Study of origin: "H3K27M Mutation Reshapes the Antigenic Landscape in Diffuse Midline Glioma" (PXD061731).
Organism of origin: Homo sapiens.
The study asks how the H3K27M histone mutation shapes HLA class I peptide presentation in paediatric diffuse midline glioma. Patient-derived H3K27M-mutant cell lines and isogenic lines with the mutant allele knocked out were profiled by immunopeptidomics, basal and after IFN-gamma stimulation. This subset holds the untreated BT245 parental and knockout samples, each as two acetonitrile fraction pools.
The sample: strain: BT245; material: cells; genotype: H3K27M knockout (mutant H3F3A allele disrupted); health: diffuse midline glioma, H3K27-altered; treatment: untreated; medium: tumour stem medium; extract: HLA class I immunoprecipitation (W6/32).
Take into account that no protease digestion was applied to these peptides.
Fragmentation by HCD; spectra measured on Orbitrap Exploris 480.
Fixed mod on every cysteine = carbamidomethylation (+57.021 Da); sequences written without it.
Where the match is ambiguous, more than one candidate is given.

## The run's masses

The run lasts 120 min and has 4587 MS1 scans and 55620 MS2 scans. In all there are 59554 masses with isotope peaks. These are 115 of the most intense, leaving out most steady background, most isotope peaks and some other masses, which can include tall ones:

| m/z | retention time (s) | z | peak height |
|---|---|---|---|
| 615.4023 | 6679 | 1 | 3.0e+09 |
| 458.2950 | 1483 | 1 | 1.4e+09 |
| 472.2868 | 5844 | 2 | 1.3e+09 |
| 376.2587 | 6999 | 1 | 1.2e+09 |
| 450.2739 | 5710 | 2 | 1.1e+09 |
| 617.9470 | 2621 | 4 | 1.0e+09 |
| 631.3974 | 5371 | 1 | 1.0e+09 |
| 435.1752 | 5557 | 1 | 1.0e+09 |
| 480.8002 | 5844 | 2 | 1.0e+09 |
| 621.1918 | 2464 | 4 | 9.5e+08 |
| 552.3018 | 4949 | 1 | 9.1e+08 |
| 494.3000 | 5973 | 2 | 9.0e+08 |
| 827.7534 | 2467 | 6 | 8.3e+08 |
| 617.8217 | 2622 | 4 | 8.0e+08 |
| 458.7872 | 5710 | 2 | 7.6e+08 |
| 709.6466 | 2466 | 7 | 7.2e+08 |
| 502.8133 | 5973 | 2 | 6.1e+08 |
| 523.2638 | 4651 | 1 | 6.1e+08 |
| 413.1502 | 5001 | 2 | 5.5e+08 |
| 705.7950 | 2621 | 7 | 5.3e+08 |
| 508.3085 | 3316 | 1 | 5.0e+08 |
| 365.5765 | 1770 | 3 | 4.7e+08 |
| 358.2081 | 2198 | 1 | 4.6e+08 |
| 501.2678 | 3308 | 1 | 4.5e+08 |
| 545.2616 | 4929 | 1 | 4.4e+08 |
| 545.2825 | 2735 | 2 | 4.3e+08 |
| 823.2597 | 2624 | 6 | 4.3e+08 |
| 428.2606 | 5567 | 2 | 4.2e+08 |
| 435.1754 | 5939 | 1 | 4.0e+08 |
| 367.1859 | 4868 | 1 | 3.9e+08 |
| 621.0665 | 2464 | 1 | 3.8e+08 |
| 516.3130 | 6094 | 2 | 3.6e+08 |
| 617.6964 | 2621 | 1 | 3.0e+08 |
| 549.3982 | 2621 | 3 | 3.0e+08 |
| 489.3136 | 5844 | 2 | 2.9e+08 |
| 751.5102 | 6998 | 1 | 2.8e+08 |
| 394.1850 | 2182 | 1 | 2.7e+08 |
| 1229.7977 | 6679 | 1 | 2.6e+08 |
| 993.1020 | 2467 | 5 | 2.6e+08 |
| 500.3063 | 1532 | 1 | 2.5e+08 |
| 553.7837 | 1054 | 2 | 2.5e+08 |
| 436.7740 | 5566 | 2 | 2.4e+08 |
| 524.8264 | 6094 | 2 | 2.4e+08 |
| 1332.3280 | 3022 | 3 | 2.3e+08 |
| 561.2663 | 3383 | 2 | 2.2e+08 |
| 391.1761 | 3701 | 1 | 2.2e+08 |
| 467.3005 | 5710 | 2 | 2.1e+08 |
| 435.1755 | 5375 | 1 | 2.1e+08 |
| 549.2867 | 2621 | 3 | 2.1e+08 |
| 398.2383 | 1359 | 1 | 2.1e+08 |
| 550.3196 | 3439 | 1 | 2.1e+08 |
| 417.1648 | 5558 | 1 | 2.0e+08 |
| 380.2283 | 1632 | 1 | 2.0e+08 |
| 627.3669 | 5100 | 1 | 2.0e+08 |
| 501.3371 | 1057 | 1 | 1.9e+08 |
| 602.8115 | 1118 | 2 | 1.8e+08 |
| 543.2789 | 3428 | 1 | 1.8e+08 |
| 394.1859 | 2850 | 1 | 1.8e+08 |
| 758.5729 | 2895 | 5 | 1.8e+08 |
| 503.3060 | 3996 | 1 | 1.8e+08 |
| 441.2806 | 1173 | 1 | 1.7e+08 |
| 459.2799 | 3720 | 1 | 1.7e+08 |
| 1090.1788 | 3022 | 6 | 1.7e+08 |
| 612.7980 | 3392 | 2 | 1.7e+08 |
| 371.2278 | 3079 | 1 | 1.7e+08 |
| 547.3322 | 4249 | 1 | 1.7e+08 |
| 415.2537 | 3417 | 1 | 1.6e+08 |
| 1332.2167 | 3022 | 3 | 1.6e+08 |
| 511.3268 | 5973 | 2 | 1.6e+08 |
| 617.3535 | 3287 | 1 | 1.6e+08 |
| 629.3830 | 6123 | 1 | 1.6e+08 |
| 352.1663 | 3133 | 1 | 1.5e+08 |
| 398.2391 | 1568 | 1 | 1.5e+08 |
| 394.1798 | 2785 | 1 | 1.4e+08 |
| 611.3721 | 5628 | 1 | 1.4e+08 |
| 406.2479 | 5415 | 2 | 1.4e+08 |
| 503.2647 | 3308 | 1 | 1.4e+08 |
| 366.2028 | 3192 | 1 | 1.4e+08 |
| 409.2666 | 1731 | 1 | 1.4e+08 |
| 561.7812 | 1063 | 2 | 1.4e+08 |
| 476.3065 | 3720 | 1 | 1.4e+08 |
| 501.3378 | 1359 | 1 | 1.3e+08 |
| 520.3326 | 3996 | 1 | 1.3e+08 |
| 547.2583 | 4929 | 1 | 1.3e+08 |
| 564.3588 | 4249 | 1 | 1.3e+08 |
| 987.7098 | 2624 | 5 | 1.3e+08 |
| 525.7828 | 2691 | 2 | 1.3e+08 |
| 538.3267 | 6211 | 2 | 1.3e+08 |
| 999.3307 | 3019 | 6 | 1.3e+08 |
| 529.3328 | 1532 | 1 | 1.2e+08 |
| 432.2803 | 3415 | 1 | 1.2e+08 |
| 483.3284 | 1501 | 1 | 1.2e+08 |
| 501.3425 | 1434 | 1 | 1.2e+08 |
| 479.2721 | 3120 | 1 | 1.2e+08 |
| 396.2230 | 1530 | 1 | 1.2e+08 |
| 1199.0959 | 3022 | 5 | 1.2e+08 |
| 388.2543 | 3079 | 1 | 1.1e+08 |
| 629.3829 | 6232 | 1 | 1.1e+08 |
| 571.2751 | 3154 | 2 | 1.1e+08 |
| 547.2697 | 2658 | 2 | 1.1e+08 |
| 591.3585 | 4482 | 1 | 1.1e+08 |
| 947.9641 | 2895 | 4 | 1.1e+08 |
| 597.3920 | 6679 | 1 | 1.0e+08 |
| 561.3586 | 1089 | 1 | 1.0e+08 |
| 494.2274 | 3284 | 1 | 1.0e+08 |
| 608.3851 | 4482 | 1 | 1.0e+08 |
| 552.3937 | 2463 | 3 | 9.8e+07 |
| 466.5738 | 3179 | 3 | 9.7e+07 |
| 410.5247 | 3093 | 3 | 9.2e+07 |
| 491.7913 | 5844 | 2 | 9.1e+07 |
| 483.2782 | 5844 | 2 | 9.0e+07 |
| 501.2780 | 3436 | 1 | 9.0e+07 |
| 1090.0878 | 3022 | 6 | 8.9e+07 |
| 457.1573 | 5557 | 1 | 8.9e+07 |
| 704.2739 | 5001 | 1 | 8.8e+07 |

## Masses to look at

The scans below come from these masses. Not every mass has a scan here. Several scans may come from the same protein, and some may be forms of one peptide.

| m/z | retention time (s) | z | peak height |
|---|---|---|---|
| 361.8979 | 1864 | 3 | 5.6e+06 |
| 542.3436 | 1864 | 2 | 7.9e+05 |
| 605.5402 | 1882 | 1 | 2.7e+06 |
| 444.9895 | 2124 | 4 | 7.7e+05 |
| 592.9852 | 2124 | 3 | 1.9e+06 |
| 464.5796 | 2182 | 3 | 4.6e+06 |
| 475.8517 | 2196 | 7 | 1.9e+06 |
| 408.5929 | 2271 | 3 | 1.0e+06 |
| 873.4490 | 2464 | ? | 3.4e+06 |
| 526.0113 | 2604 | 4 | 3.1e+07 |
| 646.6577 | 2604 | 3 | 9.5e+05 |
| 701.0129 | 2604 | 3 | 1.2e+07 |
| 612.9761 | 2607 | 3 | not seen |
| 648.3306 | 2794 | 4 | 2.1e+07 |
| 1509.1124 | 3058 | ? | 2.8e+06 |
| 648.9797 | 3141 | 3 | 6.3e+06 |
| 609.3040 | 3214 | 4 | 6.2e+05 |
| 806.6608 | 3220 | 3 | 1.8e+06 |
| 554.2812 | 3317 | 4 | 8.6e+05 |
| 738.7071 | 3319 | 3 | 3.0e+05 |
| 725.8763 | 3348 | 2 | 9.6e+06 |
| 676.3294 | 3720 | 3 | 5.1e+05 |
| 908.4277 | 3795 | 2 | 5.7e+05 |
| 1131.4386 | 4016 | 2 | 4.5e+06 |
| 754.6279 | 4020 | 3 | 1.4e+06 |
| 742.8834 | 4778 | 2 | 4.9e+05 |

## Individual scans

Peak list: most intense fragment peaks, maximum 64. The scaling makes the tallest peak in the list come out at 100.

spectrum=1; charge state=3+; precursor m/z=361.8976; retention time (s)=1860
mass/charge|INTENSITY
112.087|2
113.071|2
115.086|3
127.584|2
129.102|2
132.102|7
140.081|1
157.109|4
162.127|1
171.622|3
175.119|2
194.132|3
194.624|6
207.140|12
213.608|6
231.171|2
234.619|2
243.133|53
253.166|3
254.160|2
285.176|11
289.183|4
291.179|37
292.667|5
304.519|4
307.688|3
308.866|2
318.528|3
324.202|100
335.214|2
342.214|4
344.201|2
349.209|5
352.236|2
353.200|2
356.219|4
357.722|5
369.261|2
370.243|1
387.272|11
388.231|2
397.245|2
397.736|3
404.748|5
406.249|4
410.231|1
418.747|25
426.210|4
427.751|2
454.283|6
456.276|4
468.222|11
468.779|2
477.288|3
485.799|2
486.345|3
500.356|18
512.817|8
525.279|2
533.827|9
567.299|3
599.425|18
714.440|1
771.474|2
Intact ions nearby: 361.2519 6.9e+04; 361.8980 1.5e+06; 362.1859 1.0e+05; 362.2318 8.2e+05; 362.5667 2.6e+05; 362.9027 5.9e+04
Peptide matches:
#1 RRGDVLRVL - 99%
Source protein: Embryonal Fyn-associated substrate (EFS, O43281)
Fragment matches:
- 132.102: y1
- 231.171: y2
- 387.272: y3
- 500.356: y4
- 599.425: y5
- 771.474: y7
- 157.109: b2^2
- 243.133: b4^2
- 292.667: b5^2
- 349.209: b6^2
- 369.261: y3-18
- 370.243: y3-17
- 234.619: b4-17^2
- 567.299: b5-17
- 418.747: b7-17^2
- 356.219: p-17^3
- 112.087: imm. R-17

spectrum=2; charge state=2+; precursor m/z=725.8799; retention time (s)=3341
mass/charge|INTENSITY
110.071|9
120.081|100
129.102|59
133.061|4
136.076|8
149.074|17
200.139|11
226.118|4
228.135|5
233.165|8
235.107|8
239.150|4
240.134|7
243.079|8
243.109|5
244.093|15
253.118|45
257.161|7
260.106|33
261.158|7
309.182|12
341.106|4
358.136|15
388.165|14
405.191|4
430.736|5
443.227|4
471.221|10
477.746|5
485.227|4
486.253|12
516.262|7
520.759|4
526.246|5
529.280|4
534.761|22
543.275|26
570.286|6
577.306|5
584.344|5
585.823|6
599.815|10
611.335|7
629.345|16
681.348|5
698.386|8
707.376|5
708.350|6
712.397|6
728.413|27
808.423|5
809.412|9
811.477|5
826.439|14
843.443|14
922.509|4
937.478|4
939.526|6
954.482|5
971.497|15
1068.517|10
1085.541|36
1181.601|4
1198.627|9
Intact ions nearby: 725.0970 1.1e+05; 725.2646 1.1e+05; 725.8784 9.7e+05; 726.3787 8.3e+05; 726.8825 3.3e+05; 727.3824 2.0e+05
Peptide matches:
#1 MQQKLVDQNIFS - 90%
Source protein: Cathepsin D (CTSD, P07339)
Fragment matches:
- 253.118: y2
- 260.106: b2
- 388.165: b3
- 516.262: b4
- 629.345: b5
- 728.413: b6
- 843.443: b7
- 971.497: b8
- 486.253: b8^2
- 1085.541: b9
- 543.275: b9^2
- 1198.627: b10
- 599.815: b10^2
- 235.107: y2-18
- 243.079: b2-17
- 611.335: b5-18
- 1068.517: b9-17
- 534.761: b9-17^2
- 1181.601: b10-17
- 200.139: internal-NI-28
- 228.135: internal-NI
- 233.165: internal-IF-28
- 243.109: internal-QN
- 244.093: internal-DQ
- 257.161: internal-QK
- 261.158: internal-IF
- 358.136: internal-DQN
- 471.221: internal-DQNI
- 120.081: imm. F

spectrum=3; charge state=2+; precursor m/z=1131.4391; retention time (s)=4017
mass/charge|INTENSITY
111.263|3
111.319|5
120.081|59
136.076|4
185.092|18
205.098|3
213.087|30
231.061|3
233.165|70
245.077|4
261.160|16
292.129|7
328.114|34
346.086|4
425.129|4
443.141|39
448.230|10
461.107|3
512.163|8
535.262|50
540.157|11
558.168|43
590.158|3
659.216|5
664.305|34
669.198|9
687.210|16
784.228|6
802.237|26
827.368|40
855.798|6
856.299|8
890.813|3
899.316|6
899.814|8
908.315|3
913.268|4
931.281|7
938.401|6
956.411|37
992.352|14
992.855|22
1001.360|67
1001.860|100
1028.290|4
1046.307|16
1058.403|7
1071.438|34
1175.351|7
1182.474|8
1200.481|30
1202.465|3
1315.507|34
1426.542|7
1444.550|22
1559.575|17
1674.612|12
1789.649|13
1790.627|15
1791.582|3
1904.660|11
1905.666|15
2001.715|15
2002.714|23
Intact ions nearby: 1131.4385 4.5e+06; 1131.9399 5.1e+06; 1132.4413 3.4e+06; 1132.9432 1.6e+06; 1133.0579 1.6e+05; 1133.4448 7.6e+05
Peptide matches:
#1 FLPDDDDEDEDEYESRSW - 99%
Source protein: RNA-binding protein 27 (RBM27, Q9P2N5)
Fragment matches:
- 205.098: y1
- 292.129: y2
- 448.230: y3
- 535.262: y4
- 664.305: y5
- 827.368: y6
- 956.411: y7
- 1071.438: y8
- 1200.481: y9
- 1315.507: y10
- 1444.550: y11
- 1559.575: y12
- 1674.612: y13
- 1904.660: y15
- 2001.715: y16
- 1001.360: y16^2
- 261.160: b2
- 938.401: y7-18
- 1182.474: y9-18
- 1426.542: y11-18
- 992.352: y16-18^2
- 992.855: y16-17^2
- 233.165: a2
- 185.092: internal-PD-28
- 213.087: internal-PD
- 231.061: internal-DD
- 245.077: internal-DE
- 328.114: internal-PDD
- 346.086: internal-DDD
- 443.141: internal-PDDD
- 558.168: internal-PDDDD
- 687.210: internal-PDDDDE
- 120.081: imm. F
- 136.076: imm. Y
- 1001.860: y16^2 isotope
- 1905.666: y15 isotope
- 2002.714: y16 isotope

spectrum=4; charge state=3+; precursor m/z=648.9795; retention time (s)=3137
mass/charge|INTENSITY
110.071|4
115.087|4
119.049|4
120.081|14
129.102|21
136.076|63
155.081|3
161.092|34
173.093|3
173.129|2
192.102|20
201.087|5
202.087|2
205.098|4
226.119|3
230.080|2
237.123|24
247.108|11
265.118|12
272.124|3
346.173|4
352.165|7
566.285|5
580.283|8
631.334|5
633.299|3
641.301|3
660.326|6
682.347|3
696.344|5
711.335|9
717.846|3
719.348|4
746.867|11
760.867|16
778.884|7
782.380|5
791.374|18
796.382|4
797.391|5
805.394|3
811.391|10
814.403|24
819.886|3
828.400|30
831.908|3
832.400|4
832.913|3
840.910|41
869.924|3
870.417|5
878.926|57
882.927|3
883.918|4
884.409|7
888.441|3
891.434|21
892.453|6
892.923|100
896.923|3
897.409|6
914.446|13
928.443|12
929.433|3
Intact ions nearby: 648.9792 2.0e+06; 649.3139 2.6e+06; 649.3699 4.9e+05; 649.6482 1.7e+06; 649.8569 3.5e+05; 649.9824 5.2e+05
Peptide matches:
#1 YTVFDRDNNRVGFAEAA - 99%
Source protein: Cathepsin D (CTSD, P07339)
Fragment matches:
- 161.092: y2
- 660.326: y12^2
- 717.846: y13^2
- 791.374: y14^2
- 840.910: y15^2
- 891.434: y16^2
- 265.118: b2
- 782.380: b6
- 897.409: b7
- 641.301: b10^2
- 719.348: b12^2
- 828.400: b14^2
- 892.923: b15^2
- 928.443: b16^2
- 272.124: y3-18
- 831.908: y15-18^2
- 832.400: y15-17^2
- 882.927: y16-17^2
- 247.108: b2-18
- 346.173: b3-18
- 819.886: b14-17^2
- 883.918: b15-18^2
- 884.409: b15-17^2
- 237.123: a2
- 173.093: internal-AE-28
- 201.087: internal-AE
- 205.098: internal-GF
- 120.081: imm. F
- 136.076: imm. Y

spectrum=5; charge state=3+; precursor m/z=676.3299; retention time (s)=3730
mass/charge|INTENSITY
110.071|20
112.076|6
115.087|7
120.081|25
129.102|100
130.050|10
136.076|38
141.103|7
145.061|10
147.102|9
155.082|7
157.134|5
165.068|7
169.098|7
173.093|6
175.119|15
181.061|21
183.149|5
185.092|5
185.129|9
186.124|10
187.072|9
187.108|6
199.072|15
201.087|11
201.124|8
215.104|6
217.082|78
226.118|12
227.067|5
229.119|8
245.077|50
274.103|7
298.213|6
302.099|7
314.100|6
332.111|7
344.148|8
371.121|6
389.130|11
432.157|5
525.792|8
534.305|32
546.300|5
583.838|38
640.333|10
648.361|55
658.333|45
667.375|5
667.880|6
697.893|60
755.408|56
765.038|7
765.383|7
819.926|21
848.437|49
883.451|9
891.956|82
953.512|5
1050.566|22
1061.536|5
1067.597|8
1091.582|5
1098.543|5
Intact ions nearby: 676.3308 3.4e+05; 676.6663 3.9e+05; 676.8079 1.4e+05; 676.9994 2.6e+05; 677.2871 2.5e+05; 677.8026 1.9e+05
Peptide matches:
#1 DESGEDVEVPYVRYTIR - 99%
Source protein: Ubiquitin-like modifier-activating enzyme 1 (UBA1, P22314)
Fragment matches:
- 175.119: y1
- 1067.597: y8
- 534.305: y8^2
- 583.838: y9^2
- 648.361: y10^2
- 697.893: y11^2
- 755.408: y12^2
- 819.926: y13^2
- 848.437: y14^2
- 891.956: y15^2
- 245.077: b2
- 332.111: b3
- 389.130: b4
- 186.124: y3-18^2
- 953.512: y7-17
- 1050.566: y8-17
- 525.792: y8-17^2
- 883.451: y15-17^2
- 227.067: b2-18
- 314.100: b3-18
- 371.121: b4-18
- 217.082: a2
- 145.061: internal-SG
- 187.072: internal-GE
- 187.108: internal-DV-28
- 201.124: internal-VE-28
- 215.104: internal-DV
- 229.119: internal-VE
- 274.103: internal-ESG
- 302.099: internal-GED
- 344.148: internal-EDV
- 136.076: imm. Y

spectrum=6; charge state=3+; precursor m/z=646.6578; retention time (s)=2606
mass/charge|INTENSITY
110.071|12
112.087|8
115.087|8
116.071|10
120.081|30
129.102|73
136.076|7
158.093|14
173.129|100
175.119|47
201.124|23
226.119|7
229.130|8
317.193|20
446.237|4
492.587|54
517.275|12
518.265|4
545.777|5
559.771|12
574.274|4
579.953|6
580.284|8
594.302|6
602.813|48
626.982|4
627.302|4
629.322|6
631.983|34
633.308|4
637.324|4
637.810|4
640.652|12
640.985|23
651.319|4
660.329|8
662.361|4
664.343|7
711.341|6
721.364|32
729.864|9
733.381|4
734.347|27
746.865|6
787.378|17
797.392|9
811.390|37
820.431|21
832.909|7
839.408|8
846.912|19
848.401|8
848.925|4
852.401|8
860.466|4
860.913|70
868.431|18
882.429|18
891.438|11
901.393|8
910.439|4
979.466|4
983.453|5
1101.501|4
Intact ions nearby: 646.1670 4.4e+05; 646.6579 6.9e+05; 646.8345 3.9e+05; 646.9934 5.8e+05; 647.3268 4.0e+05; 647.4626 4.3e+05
Peptide matches:
#1 TVFDRDNNRVGFAEAAR - 99%
Source protein: Cathepsin D (CTSD, P07339)
Fragment matches:
- 175.119: y1
- 317.193: y3
- 446.237: y4
- 517.275: y5
- 664.343: y6
- 721.364: y7
- 820.431: y8
- 602.813: y11^2
- 660.329: y12^2
- 579.953: y15^3
- 201.124: b2
- 734.347: b6
- 559.771: b9^2
- 637.810: b11^2
- 746.865: b13^2
- 811.390: b14^2
- 846.912: b15^2
- 882.429: b16^2
- 158.093: y1-17
- 229.130: y2-17
- 594.302: y11-17^2
- 651.319: y12-18^2
- 729.864: y13-17^2
- 787.378: y14-17^2
- 860.913: y15-17^2
- 910.439: y16-17^2
- 1101.501: b9-17
- 173.129: a2
- 640.652: p-18^3
- 640.985: p-17^3
- 112.087: imm. R-17
- 120.081: imm. F
- 580.284: y15^3 isotope

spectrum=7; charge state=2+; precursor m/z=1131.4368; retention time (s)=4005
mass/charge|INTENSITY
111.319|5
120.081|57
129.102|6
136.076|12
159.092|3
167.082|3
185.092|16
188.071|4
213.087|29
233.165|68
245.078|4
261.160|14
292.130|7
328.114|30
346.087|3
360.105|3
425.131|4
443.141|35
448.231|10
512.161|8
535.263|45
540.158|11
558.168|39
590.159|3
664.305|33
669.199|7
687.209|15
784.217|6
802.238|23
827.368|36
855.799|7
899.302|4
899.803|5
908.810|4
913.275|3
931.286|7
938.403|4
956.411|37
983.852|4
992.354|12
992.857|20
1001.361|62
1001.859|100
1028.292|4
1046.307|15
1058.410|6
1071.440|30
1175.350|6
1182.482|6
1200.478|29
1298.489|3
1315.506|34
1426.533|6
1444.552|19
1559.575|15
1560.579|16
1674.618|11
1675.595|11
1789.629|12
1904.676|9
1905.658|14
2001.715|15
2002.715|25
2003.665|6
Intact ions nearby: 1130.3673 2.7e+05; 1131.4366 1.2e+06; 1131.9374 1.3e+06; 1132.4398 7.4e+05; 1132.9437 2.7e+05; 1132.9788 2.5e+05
Same precursor as scan 3 and at about the same time. The peaks in common include scan 3's y9, y10, y11, y12, y13, y15, y16 and y16^2.
Peptide matches:
#1 FLPDDDDEDEDEYESRSW - 99%
Source protein: RNA-binding protein 27 (RBM27, Q9P2N5)
Fragment matches:
- 292.130: y2
- 448.231: y3
- 535.263: y4
- 664.305: y5
- 827.368: y6
- 956.411: y7
- 1071.440: y8
- 1200.478: y9
- 1315.506: y10
- 1444.552: y11
- 1559.575: y12
- 1674.618: y13
- 1789.629: y14
- 1904.676: y15
- 2001.715: y16
- 1001.361: y16^2
- 261.160: b2
- 938.403: y7-18
- 1182.482: y9-18
- 1298.489: y10-17
- 1426.533: y11-18
- 992.354: y16-18^2
- 233.165: a2
- 185.092: internal-PD-28
- 213.087: internal-PD
- 245.078: internal-DE
- 328.114: internal-PDD
- 346.087: internal-DDD
- 360.105: internal-DDE
- 443.141: internal-PDDD
- 558.168: internal-PDDDD
- 687.209: internal-PDDDDE
- 120.081: imm. F
- 136.076: imm. Y
- 159.092: imm. W
- 992.857: y16-18^2 isotope
- 1001.859: y16^2 isotope
- 1560.579: y12 isotope
- 2002.715: y16 isotope

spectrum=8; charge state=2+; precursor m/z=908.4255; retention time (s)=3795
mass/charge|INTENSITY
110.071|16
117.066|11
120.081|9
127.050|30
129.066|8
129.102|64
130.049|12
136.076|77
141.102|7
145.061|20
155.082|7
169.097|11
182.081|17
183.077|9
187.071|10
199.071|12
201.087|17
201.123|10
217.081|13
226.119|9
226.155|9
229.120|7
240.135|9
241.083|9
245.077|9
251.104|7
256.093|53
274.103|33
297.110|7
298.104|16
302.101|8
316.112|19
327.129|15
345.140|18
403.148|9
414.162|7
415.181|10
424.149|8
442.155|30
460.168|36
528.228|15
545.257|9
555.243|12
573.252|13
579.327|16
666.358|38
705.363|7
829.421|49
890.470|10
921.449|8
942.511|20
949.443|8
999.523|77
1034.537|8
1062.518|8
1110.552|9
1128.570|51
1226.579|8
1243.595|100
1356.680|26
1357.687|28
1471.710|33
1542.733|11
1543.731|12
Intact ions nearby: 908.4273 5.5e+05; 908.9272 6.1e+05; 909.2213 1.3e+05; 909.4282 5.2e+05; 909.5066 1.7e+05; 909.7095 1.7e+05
Peptide matches:
#1 GSEADIDEGLYSRQLY - 99%
Source protein: Ubiquitin-like modifier-activating enzyme 1 (UBA1, P22314)
Fragment matches:
- 182.081: y1
- 579.327: y4
- 666.358: y5
- 829.421: y6
- 942.511: y7
- 999.523: y8
- 1128.570: y9
- 1243.595: y10
- 1356.680: y11
- 1471.710: y12
- 1542.733: y13
- 145.061: b2
- 274.103: b3
- 345.140: b4
- 460.168: b5
- 573.252: b6
- 1110.552: y9-18
- 1226.579: y10-17
- 127.050: b2-18
- 256.093: b3-18
- 327.129: b4-18
- 442.155: b5-18
- 555.243: b6-18
- 117.066: a2
- 545.257: a6
- 183.077: internal-EA-18
- 187.071: internal-AD
- 199.071: internal-SE-18
- 201.087: internal-EA
- 201.123: internal-DI-28
- 217.081: internal-SE
- 229.120: internal-DI
- 245.077: internal-DE
- 251.104: internal-YS
- 298.104: internal-EAD-18
- 302.101: internal-DEG
- 316.112: internal-EAD
- 403.148: internal-SEAD
- 415.181: internal-ADID
- 136.076: imm. Y
- 1357.687: y11 isotope
- 1543.731: y13 isotope

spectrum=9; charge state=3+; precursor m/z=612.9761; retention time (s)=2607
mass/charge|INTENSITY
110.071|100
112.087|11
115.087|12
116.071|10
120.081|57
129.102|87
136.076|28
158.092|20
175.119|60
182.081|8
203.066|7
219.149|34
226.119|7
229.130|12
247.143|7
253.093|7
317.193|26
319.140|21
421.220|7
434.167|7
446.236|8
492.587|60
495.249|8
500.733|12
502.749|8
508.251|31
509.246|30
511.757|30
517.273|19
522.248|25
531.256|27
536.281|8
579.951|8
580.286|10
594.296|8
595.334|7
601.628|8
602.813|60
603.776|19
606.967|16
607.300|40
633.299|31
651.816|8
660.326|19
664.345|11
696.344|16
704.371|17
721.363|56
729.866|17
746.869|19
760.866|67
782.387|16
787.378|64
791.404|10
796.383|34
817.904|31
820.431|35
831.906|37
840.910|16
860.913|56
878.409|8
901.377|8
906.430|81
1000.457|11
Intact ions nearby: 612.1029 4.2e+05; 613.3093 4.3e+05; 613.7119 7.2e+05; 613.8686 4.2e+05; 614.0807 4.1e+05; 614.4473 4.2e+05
Compared with scan 6, this peptide measures about 101.05 Da lighter. Shared peaks include scan 6's y4, y5, y6, y7, y8, y11^2, y12^2 and y15^3. Moved by the same mass, divided by the ion's charge: that scan's b6 to 633.299 (b5 here), b9^2 to 509.246 (b8^2 here), b13^2 to 696.344 (b12^2 here), b14^2 to 760.866 (b13^2 here), b15^2 to 796.383 (b14^2 here).
Peptide matches:
#1 VFDRDNNRVGFAEAAR - 99%
Source protein: Cathepsin D (CTSD, P07339)
Fragment matches:
- 175.119: y1
- 317.193: y3
- 446.236: y4
- 517.273: y5
- 664.345: y6
- 721.363: y7
- 820.431: y8
- 602.813: y11^2
- 660.326: y12^2
- 492.587: y13^3
- 579.951: y15^3
- 247.143: b2
- 633.299: b5
- 509.246: b8^2
- 696.344: b12^2
- 760.866: b13^2
- 796.383: b14^2
- 831.906: b15^2
- 158.092: y1-17
- 594.296: y11-17^2
- 729.866: y13-17^2
- 860.913: y15-17^2
- 1000.457: b8-17
- 500.733: b8-17^2
- 651.816: b11-18^2
- 787.378: b14-18^2
- 219.149: a2
- 606.967: p-18^3
- 607.300: p-17^3
- 112.087: imm. R-17
- 120.081: imm. F
- 580.286: y15^3 isotope

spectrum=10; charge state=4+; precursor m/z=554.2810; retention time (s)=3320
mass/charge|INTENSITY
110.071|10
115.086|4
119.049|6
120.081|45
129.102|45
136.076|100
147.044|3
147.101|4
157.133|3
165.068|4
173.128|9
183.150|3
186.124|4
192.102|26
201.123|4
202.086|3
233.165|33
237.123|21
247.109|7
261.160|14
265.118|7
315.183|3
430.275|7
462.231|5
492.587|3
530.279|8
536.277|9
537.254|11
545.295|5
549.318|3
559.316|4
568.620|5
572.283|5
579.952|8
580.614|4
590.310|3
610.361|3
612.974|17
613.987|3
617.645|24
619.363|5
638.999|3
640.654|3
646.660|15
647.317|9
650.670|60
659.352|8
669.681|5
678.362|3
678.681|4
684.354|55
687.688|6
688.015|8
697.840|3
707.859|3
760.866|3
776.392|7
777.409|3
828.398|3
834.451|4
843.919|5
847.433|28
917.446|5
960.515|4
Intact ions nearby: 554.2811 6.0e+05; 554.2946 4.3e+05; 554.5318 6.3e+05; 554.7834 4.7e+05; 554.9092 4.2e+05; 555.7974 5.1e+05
Compared with scan 4, the neutral mass is about 269.18 Da heavier. Shared peaks include scan 4's b2 and b14^2. Moved by the same mass: scan 4's y2 to 430.275 (y4 here).
Peptide matches:
#1 YTVFDRDNNRVGFAEAARL - 99%
Source protein: Cathepsin D (CTSD, P07339)
Fragment matches:
- 430.275: y4
- 559.316: y5
- 834.451: y8
- 659.352: y12^2
- 530.279: y14^3
- 568.620: y15^3
- 617.645: y16^3
- 650.670: y17^3
- 684.354: y18^3
- 265.118: b2
- 828.398: b14^2
- 707.859: y13-18^2
- 843.919: y15-17^2
- 917.446: y16-17^2
- 247.109: b2-18
- 237.123: a2
- 173.128: internal-TV-28
- 201.123: internal-TV
- 120.081: imm. F
- 136.076: imm. Y

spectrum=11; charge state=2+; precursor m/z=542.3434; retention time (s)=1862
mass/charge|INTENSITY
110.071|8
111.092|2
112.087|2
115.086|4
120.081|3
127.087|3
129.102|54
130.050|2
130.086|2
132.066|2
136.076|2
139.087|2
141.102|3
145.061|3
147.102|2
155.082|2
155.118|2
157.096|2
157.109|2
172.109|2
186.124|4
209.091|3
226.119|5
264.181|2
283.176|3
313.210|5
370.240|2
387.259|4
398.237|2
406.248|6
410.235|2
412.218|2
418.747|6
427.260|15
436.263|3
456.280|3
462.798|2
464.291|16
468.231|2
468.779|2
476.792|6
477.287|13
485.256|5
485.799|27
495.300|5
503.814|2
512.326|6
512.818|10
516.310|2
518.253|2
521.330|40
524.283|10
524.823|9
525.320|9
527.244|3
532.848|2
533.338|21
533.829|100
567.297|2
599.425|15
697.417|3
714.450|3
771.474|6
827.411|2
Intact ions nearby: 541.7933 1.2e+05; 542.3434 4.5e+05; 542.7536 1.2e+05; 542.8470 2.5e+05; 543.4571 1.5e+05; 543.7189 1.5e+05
Peptide matches:
#1 RRGDVLRVL - 99%
Source protein: Embryonal Fyn-associated substrate (EFS, O43281)
Fragment matches:
- 599.425: y5
- 714.450: y6
- 771.474: y7
- 464.291: y8^2
- 313.210: b2
- 485.256: b4
- 697.417: b6
- 427.260: b7^2
- 476.792: b8^2
- 468.231: b4-17
- 567.297: b5-17
- 418.747: b7-17^2
- 533.338: p-18^2
- 533.829: p-17^2
- 112.087: imm. R-17

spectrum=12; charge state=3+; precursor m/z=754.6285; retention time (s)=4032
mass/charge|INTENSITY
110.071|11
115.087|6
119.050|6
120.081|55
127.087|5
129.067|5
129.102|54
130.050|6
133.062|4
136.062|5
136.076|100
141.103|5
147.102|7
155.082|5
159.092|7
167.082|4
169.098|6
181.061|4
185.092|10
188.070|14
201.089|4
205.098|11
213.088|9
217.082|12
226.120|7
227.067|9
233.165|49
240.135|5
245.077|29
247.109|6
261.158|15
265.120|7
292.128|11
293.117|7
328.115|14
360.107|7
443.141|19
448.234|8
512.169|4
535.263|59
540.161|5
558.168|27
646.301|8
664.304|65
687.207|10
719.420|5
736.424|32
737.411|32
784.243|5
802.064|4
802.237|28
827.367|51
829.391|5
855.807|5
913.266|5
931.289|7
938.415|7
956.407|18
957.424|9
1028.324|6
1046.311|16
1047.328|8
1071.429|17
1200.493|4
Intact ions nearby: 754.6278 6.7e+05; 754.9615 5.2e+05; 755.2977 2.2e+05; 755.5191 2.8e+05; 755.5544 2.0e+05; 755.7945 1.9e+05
The same neutral mass as scan 3, at another charge and at about the same time. Recurring here: that scan's y2, y3, y4, y5, y6, y7, y8 and y9.
Peptide matches:
#1 FLPDDDDEDEDEYESRSW - 99%
Source protein: RNA-binding protein 27 (RBM27, Q9P2N5)
Fragment matches:
- 205.098: y1
- 292.128: y2
- 448.234: y3
- 535.263: y4
- 664.304: y5
- 827.367: y6
- 956.407: y7
- 1071.429: y8
- 1200.493: y9
- 261.158: b2
- 646.301: y5-18
- 938.415: y7-18
- 233.165: a2
- 185.092: internal-PD-28
- 213.088: internal-PD
- 217.082: internal-ES
- 227.067: internal-DE-18
- 245.077: internal-DE
- 328.115: internal-PDD
- 443.141: internal-PDDD
- 558.168: internal-PDDDD
- 687.207: internal-PDDDDE
- 120.081: imm. F
- 136.076: imm. Y
- 159.092: imm. W

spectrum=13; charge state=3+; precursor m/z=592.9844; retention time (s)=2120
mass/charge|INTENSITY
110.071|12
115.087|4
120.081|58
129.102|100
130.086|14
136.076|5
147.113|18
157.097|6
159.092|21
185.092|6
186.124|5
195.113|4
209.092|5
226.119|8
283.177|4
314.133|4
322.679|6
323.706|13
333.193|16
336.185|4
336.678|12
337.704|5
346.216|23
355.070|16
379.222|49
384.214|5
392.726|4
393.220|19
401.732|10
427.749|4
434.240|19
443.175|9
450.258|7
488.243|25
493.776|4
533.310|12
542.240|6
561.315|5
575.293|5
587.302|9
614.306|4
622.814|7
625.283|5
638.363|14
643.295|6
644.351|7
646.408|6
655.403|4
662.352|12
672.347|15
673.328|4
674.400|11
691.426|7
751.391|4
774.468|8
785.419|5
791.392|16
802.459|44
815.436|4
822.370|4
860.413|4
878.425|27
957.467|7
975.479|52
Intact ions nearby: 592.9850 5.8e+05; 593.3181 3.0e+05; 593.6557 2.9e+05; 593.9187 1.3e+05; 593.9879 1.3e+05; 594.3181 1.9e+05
Peptide matches:
#1 FKRELQPSEEVTWK - 99%
Source protein: NADH dehydrogenase [ubiquinone] 1 beta subcomplex subunit 1 (NDUFB1, O75438)
Fragment matches:
- 147.113: y1
- 333.193: y2
- 434.240: y3
- 533.310: y4
- 662.352: y5
- 791.392: y6
- 878.425: y7
- 975.479: y8
- 488.243: y8^2
- 751.391: y12^2
- 815.436: y13^2
- 561.315: b4
- 674.400: b5
- 337.704: b5^2
- 802.459: b6
- 401.732: b6^2
- 450.258: b7^2
- 493.776: b8^2
- 622.814: b10^2
- 672.347: b11^2
- 129.102: y1-18
- 130.086: y1-17
- 860.413: y7-18
- 957.467: y8-18
- 392.726: b6-18^2
- 393.220: b6-17^2
- 614.306: b10-17^2
- 646.408: a5
- 774.468: a6
- 587.302: p-17^3
- 157.097: internal-PS-28
- 185.092: internal-PS
- 226.119: internal-QP
- 314.133: internal-PSE
- 443.175: internal-PSEE
- 643.295: internal-PSEEVT
- 120.081: imm. F
- 159.092: imm. W

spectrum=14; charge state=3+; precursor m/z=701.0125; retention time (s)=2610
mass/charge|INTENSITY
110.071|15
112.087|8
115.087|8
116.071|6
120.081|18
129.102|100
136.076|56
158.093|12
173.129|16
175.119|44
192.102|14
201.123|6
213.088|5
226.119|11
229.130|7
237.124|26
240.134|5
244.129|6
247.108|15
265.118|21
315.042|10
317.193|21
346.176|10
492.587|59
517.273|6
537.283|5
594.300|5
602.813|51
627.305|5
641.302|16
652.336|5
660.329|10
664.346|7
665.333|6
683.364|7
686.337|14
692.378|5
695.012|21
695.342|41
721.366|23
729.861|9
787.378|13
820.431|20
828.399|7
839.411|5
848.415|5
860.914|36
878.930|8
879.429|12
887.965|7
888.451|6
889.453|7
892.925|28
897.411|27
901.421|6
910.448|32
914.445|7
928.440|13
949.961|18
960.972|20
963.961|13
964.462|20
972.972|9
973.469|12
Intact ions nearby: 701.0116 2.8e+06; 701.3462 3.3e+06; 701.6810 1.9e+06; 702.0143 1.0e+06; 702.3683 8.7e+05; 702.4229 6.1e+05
Against scan 10, the neutral mass is about 113.08 Da lighter. The peaks in common include scan 10's b2 and b14^2. Moved by the same mass, divided by the ion's charge: that scan's y4 to 317.193 (y3 here), y8 to 721.366 (y7 here), y12^2 to 602.813 (y11^2 here).
Peptide matches:
#1 YTVFDRDNNRVGFAEAAR - 99%
Source protein: Cathepsin D (CTSD, P07339)
Fragment matches:
- 175.119: y1
- 317.193: y3
- 517.273: y5
- 664.346: y6
- 721.366: y7
- 820.431: y8
- 602.813: y11^2
- 660.329: y12^2
- 265.118: b2
- 897.411: b7
- 641.302: b10^2
- 828.399: b14^2
- 892.925: b15^2
- 928.440: b16^2
- 963.961: b17^2
- 158.093: y1-17
- 229.130: y2-17
- 537.283: y10-17^2
- 594.300: y11-17^2
- 729.861: y13-17^2
- 787.378: y14-17^2
- 860.914: y15-17^2
- 910.448: y16-17^2
- 960.972: y17-17^2
- 247.108: b2-18
- 346.176: b3-18
- 237.124: a2
- 695.012: p-18^3
- 695.342: p-17^3
- 173.129: internal-TV-28
- 201.123: internal-TV
- 112.087: imm. R-17
- 120.081: imm. F
- 136.076: imm. Y
- 964.462: b17^2 isotope

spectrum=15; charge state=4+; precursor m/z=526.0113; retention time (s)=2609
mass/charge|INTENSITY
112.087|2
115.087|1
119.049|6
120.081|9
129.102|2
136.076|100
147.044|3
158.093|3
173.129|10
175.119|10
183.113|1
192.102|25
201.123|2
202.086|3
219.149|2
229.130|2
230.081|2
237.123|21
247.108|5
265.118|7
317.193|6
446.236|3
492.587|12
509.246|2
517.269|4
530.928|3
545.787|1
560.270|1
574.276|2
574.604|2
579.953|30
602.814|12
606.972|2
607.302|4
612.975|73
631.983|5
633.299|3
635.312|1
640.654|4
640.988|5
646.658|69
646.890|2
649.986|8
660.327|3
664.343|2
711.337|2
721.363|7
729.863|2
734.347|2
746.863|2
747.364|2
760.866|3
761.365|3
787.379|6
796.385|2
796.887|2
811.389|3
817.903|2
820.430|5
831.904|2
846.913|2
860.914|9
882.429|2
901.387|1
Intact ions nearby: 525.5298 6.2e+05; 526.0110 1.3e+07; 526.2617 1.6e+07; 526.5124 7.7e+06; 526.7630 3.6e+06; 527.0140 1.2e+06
Same neutral mass as scan 14, in a different charge state and at about the same time. Recurring here: scan 14's y1, y3, y5, y6, y7, y8, y11^2 and y12^2.
Peptide matches:
#1 YTVFDRDNNRVGFAEAAR - 99%
Source protein: Cathepsin D (CTSD, P07339)
Fragment matches:
- 175.119: y1
- 317.193: y3
- 446.236: y4
- 517.269: y5
- 664.343: y6
- 721.363: y7
- 820.430: y8
- 545.787: y10^2
- 602.814: y11^2
- 660.327: y12^2
- 492.587: y13^3
- 530.928: y14^3
- 579.953: y15^3
- 612.975: y16^3
- 646.658: y17^3
- 265.118: b2
- 158.093: y1-17
- 229.130: y2-17
- 729.863: y13-17^2
- 787.379: y14-17^2
- 860.914: y15-17^2
- 247.108: b2-18
- 237.123: a2
- 173.129: internal-TV-28
- 183.113: internal-TV-18
- 201.123: internal-TV
- 112.087: imm. R-17
- 120.081: imm. F
- 136.076: imm. Y

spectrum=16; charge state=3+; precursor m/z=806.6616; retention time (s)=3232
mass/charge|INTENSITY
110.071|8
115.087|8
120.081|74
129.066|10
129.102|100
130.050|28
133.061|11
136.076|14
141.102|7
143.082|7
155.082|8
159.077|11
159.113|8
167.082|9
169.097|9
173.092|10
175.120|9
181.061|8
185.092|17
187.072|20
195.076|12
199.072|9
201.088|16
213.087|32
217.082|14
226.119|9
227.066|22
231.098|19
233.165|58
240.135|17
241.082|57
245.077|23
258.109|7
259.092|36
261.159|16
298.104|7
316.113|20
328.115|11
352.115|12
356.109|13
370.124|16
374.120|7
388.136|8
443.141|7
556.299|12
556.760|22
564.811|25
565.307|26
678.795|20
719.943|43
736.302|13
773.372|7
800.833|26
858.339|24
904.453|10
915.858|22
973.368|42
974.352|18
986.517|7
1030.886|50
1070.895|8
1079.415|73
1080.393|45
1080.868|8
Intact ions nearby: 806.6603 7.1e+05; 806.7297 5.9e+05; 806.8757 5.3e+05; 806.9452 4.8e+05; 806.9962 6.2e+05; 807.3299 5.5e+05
Peptide matches:
#1 FLPDDDDEDEDEYESRSWR - 99%
Source protein: RNA-binding protein 27 (RBM27, Q9P2N5)
Fragment matches:
- 175.120: y1
- 556.760: y8^2
- 678.795: y10^2
- 736.302: y11^2
- 800.833: y12^2
- 858.339: y13^2
- 915.858: y14^2
- 973.368: y15^2
- 1030.886: y16^2
- 1079.415: y17^2
- 719.943: y17^3
- 261.159: b2
- 1070.895: y17-17^2
- 233.165: a2
- 328.115: internal-PDD
- 356.109: internal-EDE-18
- 374.120: internal-EDE
- 443.141: internal-PDDD
- 120.081: imm. F
- 136.076: imm. Y

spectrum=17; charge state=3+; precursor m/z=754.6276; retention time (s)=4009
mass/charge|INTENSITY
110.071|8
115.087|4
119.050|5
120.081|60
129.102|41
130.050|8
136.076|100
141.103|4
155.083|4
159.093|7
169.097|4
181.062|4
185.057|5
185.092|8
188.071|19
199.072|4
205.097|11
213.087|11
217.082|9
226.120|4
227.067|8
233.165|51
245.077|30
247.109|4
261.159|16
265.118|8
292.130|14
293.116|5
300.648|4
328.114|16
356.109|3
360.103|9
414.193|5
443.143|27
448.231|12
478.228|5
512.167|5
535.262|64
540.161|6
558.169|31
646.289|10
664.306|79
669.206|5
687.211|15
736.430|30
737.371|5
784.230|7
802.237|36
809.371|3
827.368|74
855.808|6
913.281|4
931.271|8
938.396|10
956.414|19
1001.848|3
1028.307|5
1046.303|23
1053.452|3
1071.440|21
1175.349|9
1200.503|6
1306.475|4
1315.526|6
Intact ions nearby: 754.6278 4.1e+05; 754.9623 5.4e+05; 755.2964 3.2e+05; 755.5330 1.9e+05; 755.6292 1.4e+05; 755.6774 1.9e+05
Same neutral mass as scan 7, at another charge and at about the same time. The peaks in common include that scan's y2, y3, y4, y5, y6, y7, y8 and y10.
Peptide matches:
#1 FLPDDDDEDEDEYESRSW - 99%
Source protein: RNA-binding protein 27 (RBM27, Q9P2N5)
Fragment matches:
- 205.097: y1
- 292.130: y2
- 448.231: y3
- 535.262: y4
- 664.306: y5
- 827.368: y6
- 414.193: y6^2
- 956.414: y7
- 1071.440: y8
- 1315.526: y10
- 261.159: b2
- 1306.475: b11
- 646.289: y5-18
- 809.371: y6-18
- 938.396: y7-18
- 233.165: a2
- 185.092: internal-PD-28
- 199.072: internal-ES-18
- 213.087: internal-PD
- 217.082: internal-ES
- 227.067: internal-DE-18
- 245.077: internal-DE
- 265.118: internal-EY-28
- 293.116: internal-EY
- 328.114: internal-PDD
- 360.103: internal-DDE
- 443.143: internal-PDDD
- 558.169: internal-PDDDD
- 687.211: internal-PDDDDE
- 120.081: imm. F
- 136.076: imm. Y
- 159.093: imm. W

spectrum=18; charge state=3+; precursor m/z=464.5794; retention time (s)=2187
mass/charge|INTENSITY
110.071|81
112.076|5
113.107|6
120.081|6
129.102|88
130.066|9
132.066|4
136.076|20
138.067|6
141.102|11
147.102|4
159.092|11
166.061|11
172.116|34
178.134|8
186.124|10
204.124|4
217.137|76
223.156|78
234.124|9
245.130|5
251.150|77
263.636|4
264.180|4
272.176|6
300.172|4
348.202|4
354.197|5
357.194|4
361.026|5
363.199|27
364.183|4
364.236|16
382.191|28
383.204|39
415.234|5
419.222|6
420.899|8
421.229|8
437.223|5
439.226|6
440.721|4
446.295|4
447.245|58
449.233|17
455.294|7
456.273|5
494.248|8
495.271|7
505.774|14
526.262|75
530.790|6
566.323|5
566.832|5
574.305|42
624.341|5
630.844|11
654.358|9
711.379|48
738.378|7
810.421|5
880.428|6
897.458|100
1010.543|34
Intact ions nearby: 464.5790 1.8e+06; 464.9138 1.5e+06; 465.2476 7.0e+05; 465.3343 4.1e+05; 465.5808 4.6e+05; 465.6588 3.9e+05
Peptide matches:
#1 MLHIWGKYTRS - 99%
Source protein: Protein transport protein Sec61 subunit beta (SEC61B, P60468)
Fragment matches:
- 363.199: y3
- 526.262: y4
- 263.636: y4^2
- 654.358: y5
- 711.379: y6
- 897.458: y7
- 449.233: y7^2
- 1010.543: y8
- 505.774: y8^2
- 574.305: y9^2
- 383.204: y9^3
- 630.844: y10^2
- 420.899: y10^3
- 245.130: b2
- 382.191: b3
- 495.271: b4
- 738.378: b6
- 880.428: y7-17
- 440.721: y7-17^2
- 364.183: b3-18
- 217.137: a2
- 354.197: a3
- 186.124: internal-GK
- 223.156: internal-LH-28
- 251.150: internal-LH
- 272.176: internal-IW-28
- 300.172: internal-IW
- 357.194: internal-IWG
- 364.236: internal-LHI
- 494.248: internal-HIWG
- 110.071: imm. H
- 136.076: imm. Y
- 159.092: imm. W
- 421.229: y10^3 isotope

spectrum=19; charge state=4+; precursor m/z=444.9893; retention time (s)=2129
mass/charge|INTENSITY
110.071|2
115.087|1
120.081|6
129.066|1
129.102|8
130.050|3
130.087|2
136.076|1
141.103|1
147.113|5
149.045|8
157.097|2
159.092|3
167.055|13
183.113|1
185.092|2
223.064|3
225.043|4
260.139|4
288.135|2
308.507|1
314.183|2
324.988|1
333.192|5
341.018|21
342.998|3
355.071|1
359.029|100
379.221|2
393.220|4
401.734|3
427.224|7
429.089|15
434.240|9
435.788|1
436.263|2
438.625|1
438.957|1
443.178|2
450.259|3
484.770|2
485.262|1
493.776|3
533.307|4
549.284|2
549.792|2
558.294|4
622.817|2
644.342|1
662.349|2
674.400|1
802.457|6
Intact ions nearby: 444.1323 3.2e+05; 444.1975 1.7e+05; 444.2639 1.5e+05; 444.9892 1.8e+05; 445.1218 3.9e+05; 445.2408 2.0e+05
Same neutral mass as scan 13, at another charge and at about the same time. The peaks in common include that scan's b7^2, b8^2, b10^2, y1, y2, y3, y4 and y5.
Peptide matches:
#1 FKRELQPSEEVTWK - 99%
Source protein: NADH dehydrogenase [ubiquinone] 1 beta subcomplex subunit 1 (NDUFB1, O75438)
Fragment matches:
- 147.113: y1
- 333.192: y2
- 434.240: y3
- 533.307: y4
- 662.349: y5
- 674.400: b5
- 802.457: b6
- 401.734: b6^2
- 450.259: b7^2
- 493.776: b8^2
- 558.294: b9^2
- 622.817: b10^2
- 129.102: y1-18
- 130.087: y1-17
- 644.342: y5-18
- 393.220: b6-17^2
- 484.770: b8-18^2
- 485.262: b8-17^2
- 549.284: b9-18^2
- 443.178: internal-PSEE
- 120.081: imm. F
- 159.092: imm. W

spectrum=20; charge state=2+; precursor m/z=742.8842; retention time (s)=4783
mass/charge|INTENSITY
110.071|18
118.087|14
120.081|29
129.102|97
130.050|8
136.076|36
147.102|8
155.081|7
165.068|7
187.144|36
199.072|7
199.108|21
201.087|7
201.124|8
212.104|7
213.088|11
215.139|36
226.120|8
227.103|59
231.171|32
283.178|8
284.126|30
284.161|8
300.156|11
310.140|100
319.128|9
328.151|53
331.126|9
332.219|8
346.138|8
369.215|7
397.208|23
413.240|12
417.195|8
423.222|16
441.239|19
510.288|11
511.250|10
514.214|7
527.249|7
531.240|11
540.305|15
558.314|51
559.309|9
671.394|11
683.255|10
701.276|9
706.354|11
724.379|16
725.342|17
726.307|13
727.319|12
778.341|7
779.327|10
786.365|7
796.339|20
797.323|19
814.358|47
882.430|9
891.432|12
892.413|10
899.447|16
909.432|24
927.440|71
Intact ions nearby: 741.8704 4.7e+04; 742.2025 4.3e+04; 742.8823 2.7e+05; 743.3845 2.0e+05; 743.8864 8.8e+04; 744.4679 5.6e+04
Peptide matches:
#1 LSTDNPDALPETLV - 90%
Source protein: Rho GTPase-activating protein 6 (ARHGAP6, O43182)
Fragment matches:
- 118.087: y1
- 231.171: y2
- 332.219: y3
- 558.314: y5
- 671.394: y6
- 201.124: b2
- 417.195: b4
- 531.240: b5
- 814.358: b8
- 927.440: b9
- 540.305: y5-18
- 284.161: b3-18
- 514.214: b5-17
- 796.339: b8-18
- 797.323: b8-17
- 909.432: b9-18
- 786.365: a8
- 899.447: a9
- 284.126: internal-PDA
- 300.156: internal-DAL
- 310.140: internal-PET-18
- 328.151: internal-PET
- 331.126: internal-TDN
- 397.208: internal-PDAL

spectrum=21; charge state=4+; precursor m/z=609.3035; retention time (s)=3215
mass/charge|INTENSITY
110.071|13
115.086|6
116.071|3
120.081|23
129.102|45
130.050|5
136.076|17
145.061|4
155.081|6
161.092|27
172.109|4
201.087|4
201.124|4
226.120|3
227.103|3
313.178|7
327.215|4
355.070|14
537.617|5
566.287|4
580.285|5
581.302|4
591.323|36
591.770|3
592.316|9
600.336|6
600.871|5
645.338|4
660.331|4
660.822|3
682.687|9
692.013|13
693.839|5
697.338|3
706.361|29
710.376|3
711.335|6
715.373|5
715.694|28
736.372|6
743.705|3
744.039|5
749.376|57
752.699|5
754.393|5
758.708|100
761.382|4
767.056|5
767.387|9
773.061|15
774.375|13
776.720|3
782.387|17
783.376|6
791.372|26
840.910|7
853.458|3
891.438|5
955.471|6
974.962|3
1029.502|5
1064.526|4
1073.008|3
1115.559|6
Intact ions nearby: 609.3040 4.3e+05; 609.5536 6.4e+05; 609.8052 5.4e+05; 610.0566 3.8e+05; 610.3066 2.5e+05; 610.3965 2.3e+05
Against scan 4, the neutral mass is about 489.27 Da heavier. The peaks in common include scan 4's y2, y12^2, y14^2, y15^2 and y16^2. Shifted by that mass: scan 4's b2 to 754.393 (b6 here).
Peptide matches:
#1 IGRYYTVFDRDNNRVGFAEAA - 99%
Source protein: Cathepsin D (CTSD, P07339)
Fragment matches:
- 161.092: y2
- 660.331: y12^2
- 791.372: y14^2
- 840.910: y15^2
- 891.438: y16^2
- 774.375: y20^3
- 327.215: b3
- 754.393: b6
- 853.458: b7
- 1115.559: b9
- 693.839: b11^2
- 692.013: b17^3
- 715.694: b18^3
- 758.708: b19^3
- 782.387: b20^3
- 736.372: b6-18
- 955.471: b16-17^2
- 1064.526: b18-17^2
- 201.087: internal-AE
- 201.124: internal-TV
- 120.081: imm. F
- 136.076: imm. Y

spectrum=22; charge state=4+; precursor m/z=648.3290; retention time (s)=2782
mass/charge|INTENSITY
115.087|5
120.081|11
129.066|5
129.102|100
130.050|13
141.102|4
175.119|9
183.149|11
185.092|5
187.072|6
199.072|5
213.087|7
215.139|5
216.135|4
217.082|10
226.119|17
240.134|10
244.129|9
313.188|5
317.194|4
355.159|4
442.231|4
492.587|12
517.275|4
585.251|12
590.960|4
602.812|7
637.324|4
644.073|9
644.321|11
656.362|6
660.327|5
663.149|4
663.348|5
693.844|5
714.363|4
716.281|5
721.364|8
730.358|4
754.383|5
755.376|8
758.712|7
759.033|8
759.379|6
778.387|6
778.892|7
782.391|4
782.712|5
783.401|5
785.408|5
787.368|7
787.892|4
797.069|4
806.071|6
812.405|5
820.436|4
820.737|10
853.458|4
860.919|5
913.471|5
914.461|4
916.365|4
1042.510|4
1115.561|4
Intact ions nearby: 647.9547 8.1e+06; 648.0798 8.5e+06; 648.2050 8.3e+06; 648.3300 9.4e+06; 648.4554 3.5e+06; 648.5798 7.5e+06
Relative to scan 21, the neutral mass is about 156.10 Da heavier. The peaks in common include that scan's b6, b7, b9, b11^2, b19^3 and b20^3. Moved by the same mass: scan 21's y2 to 317.194 (y3 here).
Peptide matches:
#1 IGRYYTVFDRDNNRVGFAEAAR - 99%
Source protein: Cathepsin D (CTSD, P07339)
Fragment matches:
- 175.119: y1
- 317.194: y3
- 517.275: y5
- 721.364: y7
- 820.436: y8
- 602.812: y11^2
- 660.327: y12^2
- 492.587: y13^3
- 755.376: y19^3
- 754.383: b6
- 853.458: b7
- 1115.561: b9
- 693.844: b11^2
- 590.960: b14^3
- 758.712: b19^3
- 782.391: b20^3
- 806.071: b21^3
- 787.368: y14-17^2
- 860.919: y15-17^2
- 1042.510: y18-17^2
- 644.073: p-17^4
- 120.081: imm. F
- 644.321: p-17^4 isotope

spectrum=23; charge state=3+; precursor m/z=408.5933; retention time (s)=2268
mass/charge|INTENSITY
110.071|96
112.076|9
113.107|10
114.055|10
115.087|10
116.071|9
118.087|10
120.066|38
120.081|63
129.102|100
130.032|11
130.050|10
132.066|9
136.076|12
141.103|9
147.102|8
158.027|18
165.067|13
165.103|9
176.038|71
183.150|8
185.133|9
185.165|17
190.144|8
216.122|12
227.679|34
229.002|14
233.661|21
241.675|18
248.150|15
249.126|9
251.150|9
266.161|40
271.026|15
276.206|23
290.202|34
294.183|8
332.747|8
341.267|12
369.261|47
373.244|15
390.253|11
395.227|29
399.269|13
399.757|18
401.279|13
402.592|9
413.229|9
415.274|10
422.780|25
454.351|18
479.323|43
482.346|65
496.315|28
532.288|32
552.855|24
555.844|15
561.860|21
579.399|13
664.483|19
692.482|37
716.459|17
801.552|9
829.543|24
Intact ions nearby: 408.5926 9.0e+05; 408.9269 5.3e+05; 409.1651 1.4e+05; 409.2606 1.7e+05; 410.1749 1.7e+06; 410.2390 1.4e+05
Peptide matches:
#1 LVRIPLHKFT - 99%
Source protein: Cathepsin D (CTSD, P07339)
Fragment matches:
- 120.066: y1
- 395.227: y3
- 532.288: y4
- 555.844: y9^2
- 369.261: b3
- 185.133: b3^2
- 482.346: b4
- 241.675: b4^2
- 579.399: b5
- 290.202: b5^2
- 692.482: b6
- 829.543: b7
- 415.274: b7^2
- 479.323: b8^2
- 552.855: b9^2
- 249.126: y2-18
- 185.165: a2
- 341.267: a3
- 454.351: a4
- 664.483: a6
- 402.592: p-18^3
- 251.150: internal-LH
- 266.161: internal-HK
- 413.229: internal-HKF
- 110.071: imm. H
- 120.081: imm. F

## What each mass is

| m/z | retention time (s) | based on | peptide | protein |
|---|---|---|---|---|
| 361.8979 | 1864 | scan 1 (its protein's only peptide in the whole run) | RRGDVLRVL | EFS (rests on one peptide) |
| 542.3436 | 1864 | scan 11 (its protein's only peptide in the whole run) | RRGDVLRVL | EFS (rests on one peptide) |
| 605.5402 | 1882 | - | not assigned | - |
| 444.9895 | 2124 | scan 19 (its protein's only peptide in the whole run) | FKRELQPSEEVTWK | NDUFB1 (rests on one peptide) |
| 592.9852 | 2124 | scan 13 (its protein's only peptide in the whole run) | FKRELQPSEEVTWK | NDUFB1 (rests on one peptide) |
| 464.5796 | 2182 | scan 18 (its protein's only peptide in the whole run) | MLHIWGKYTRS | SEC61B (rests on one peptide) |
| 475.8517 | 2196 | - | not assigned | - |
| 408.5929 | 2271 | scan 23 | LVRIPLHKFT | CTSD |
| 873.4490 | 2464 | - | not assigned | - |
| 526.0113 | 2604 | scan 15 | YTVFDRDNNRVGFAEAAR | CTSD |
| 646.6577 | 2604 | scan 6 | TVFDRDNNRVGFAEAAR | CTSD |
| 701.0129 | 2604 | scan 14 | YTVFDRDNNRVGFAEAAR | CTSD |
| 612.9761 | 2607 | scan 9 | VFDRDNNRVGFAEAAR | CTSD |
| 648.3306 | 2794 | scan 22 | IGRYYTVFDRDNNRVGFAEAAR | CTSD |
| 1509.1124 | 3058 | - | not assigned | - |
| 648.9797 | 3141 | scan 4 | YTVFDRDNNRVGFAEAA | CTSD |
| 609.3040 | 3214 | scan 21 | IGRYYTVFDRDNNRVGFAEAA | CTSD |
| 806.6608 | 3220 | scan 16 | FLPDDDDEDEDEYESRSWR | RBM27 |
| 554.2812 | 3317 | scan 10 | YTVFDRDNNRVGFAEAARL | CTSD |
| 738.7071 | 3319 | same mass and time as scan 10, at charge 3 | YTVFDRDNNRVGFAEAARL | CTSD |
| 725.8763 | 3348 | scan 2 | MQQKLVDQNIFS | CTSD |
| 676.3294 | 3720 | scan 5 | DESGEDVEVPYVRYTIR | UBA1 |
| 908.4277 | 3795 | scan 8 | GSEADIDEGLYSRQLY | UBA1 |
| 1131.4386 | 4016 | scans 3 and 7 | FLPDDDDEDEDEYESRSW | RBM27 |
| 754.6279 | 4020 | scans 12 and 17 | FLPDDDDEDEDEYESRSW | RBM27 |
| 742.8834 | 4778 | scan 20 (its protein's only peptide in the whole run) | LSTDNPDALPETLV | ARHGAP6 (rests on one peptide) |

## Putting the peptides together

- Scans 2, 4, 6, 9, 10, 14, 15, 21, 22 and 23: 9 peptides of Cathepsin D (CTSD, P07339). These scans cover residues 21-30, 219-230 and 390-412 of its 412 residues.
- Scans 3, 7, 12, 16 and 17: 2 peptides of RNA-binding protein 27 (RBM27, Q9P2N5). These scans cover residues 1041-1059 of its 1060 residues.
- Scans 5 and 8: 2 peptides of Ubiquitin-like modifier-activating enzyme 1 (UBA1, P22314). These scans cover residues 45-60 and 1042-1058 of its 1058 residues.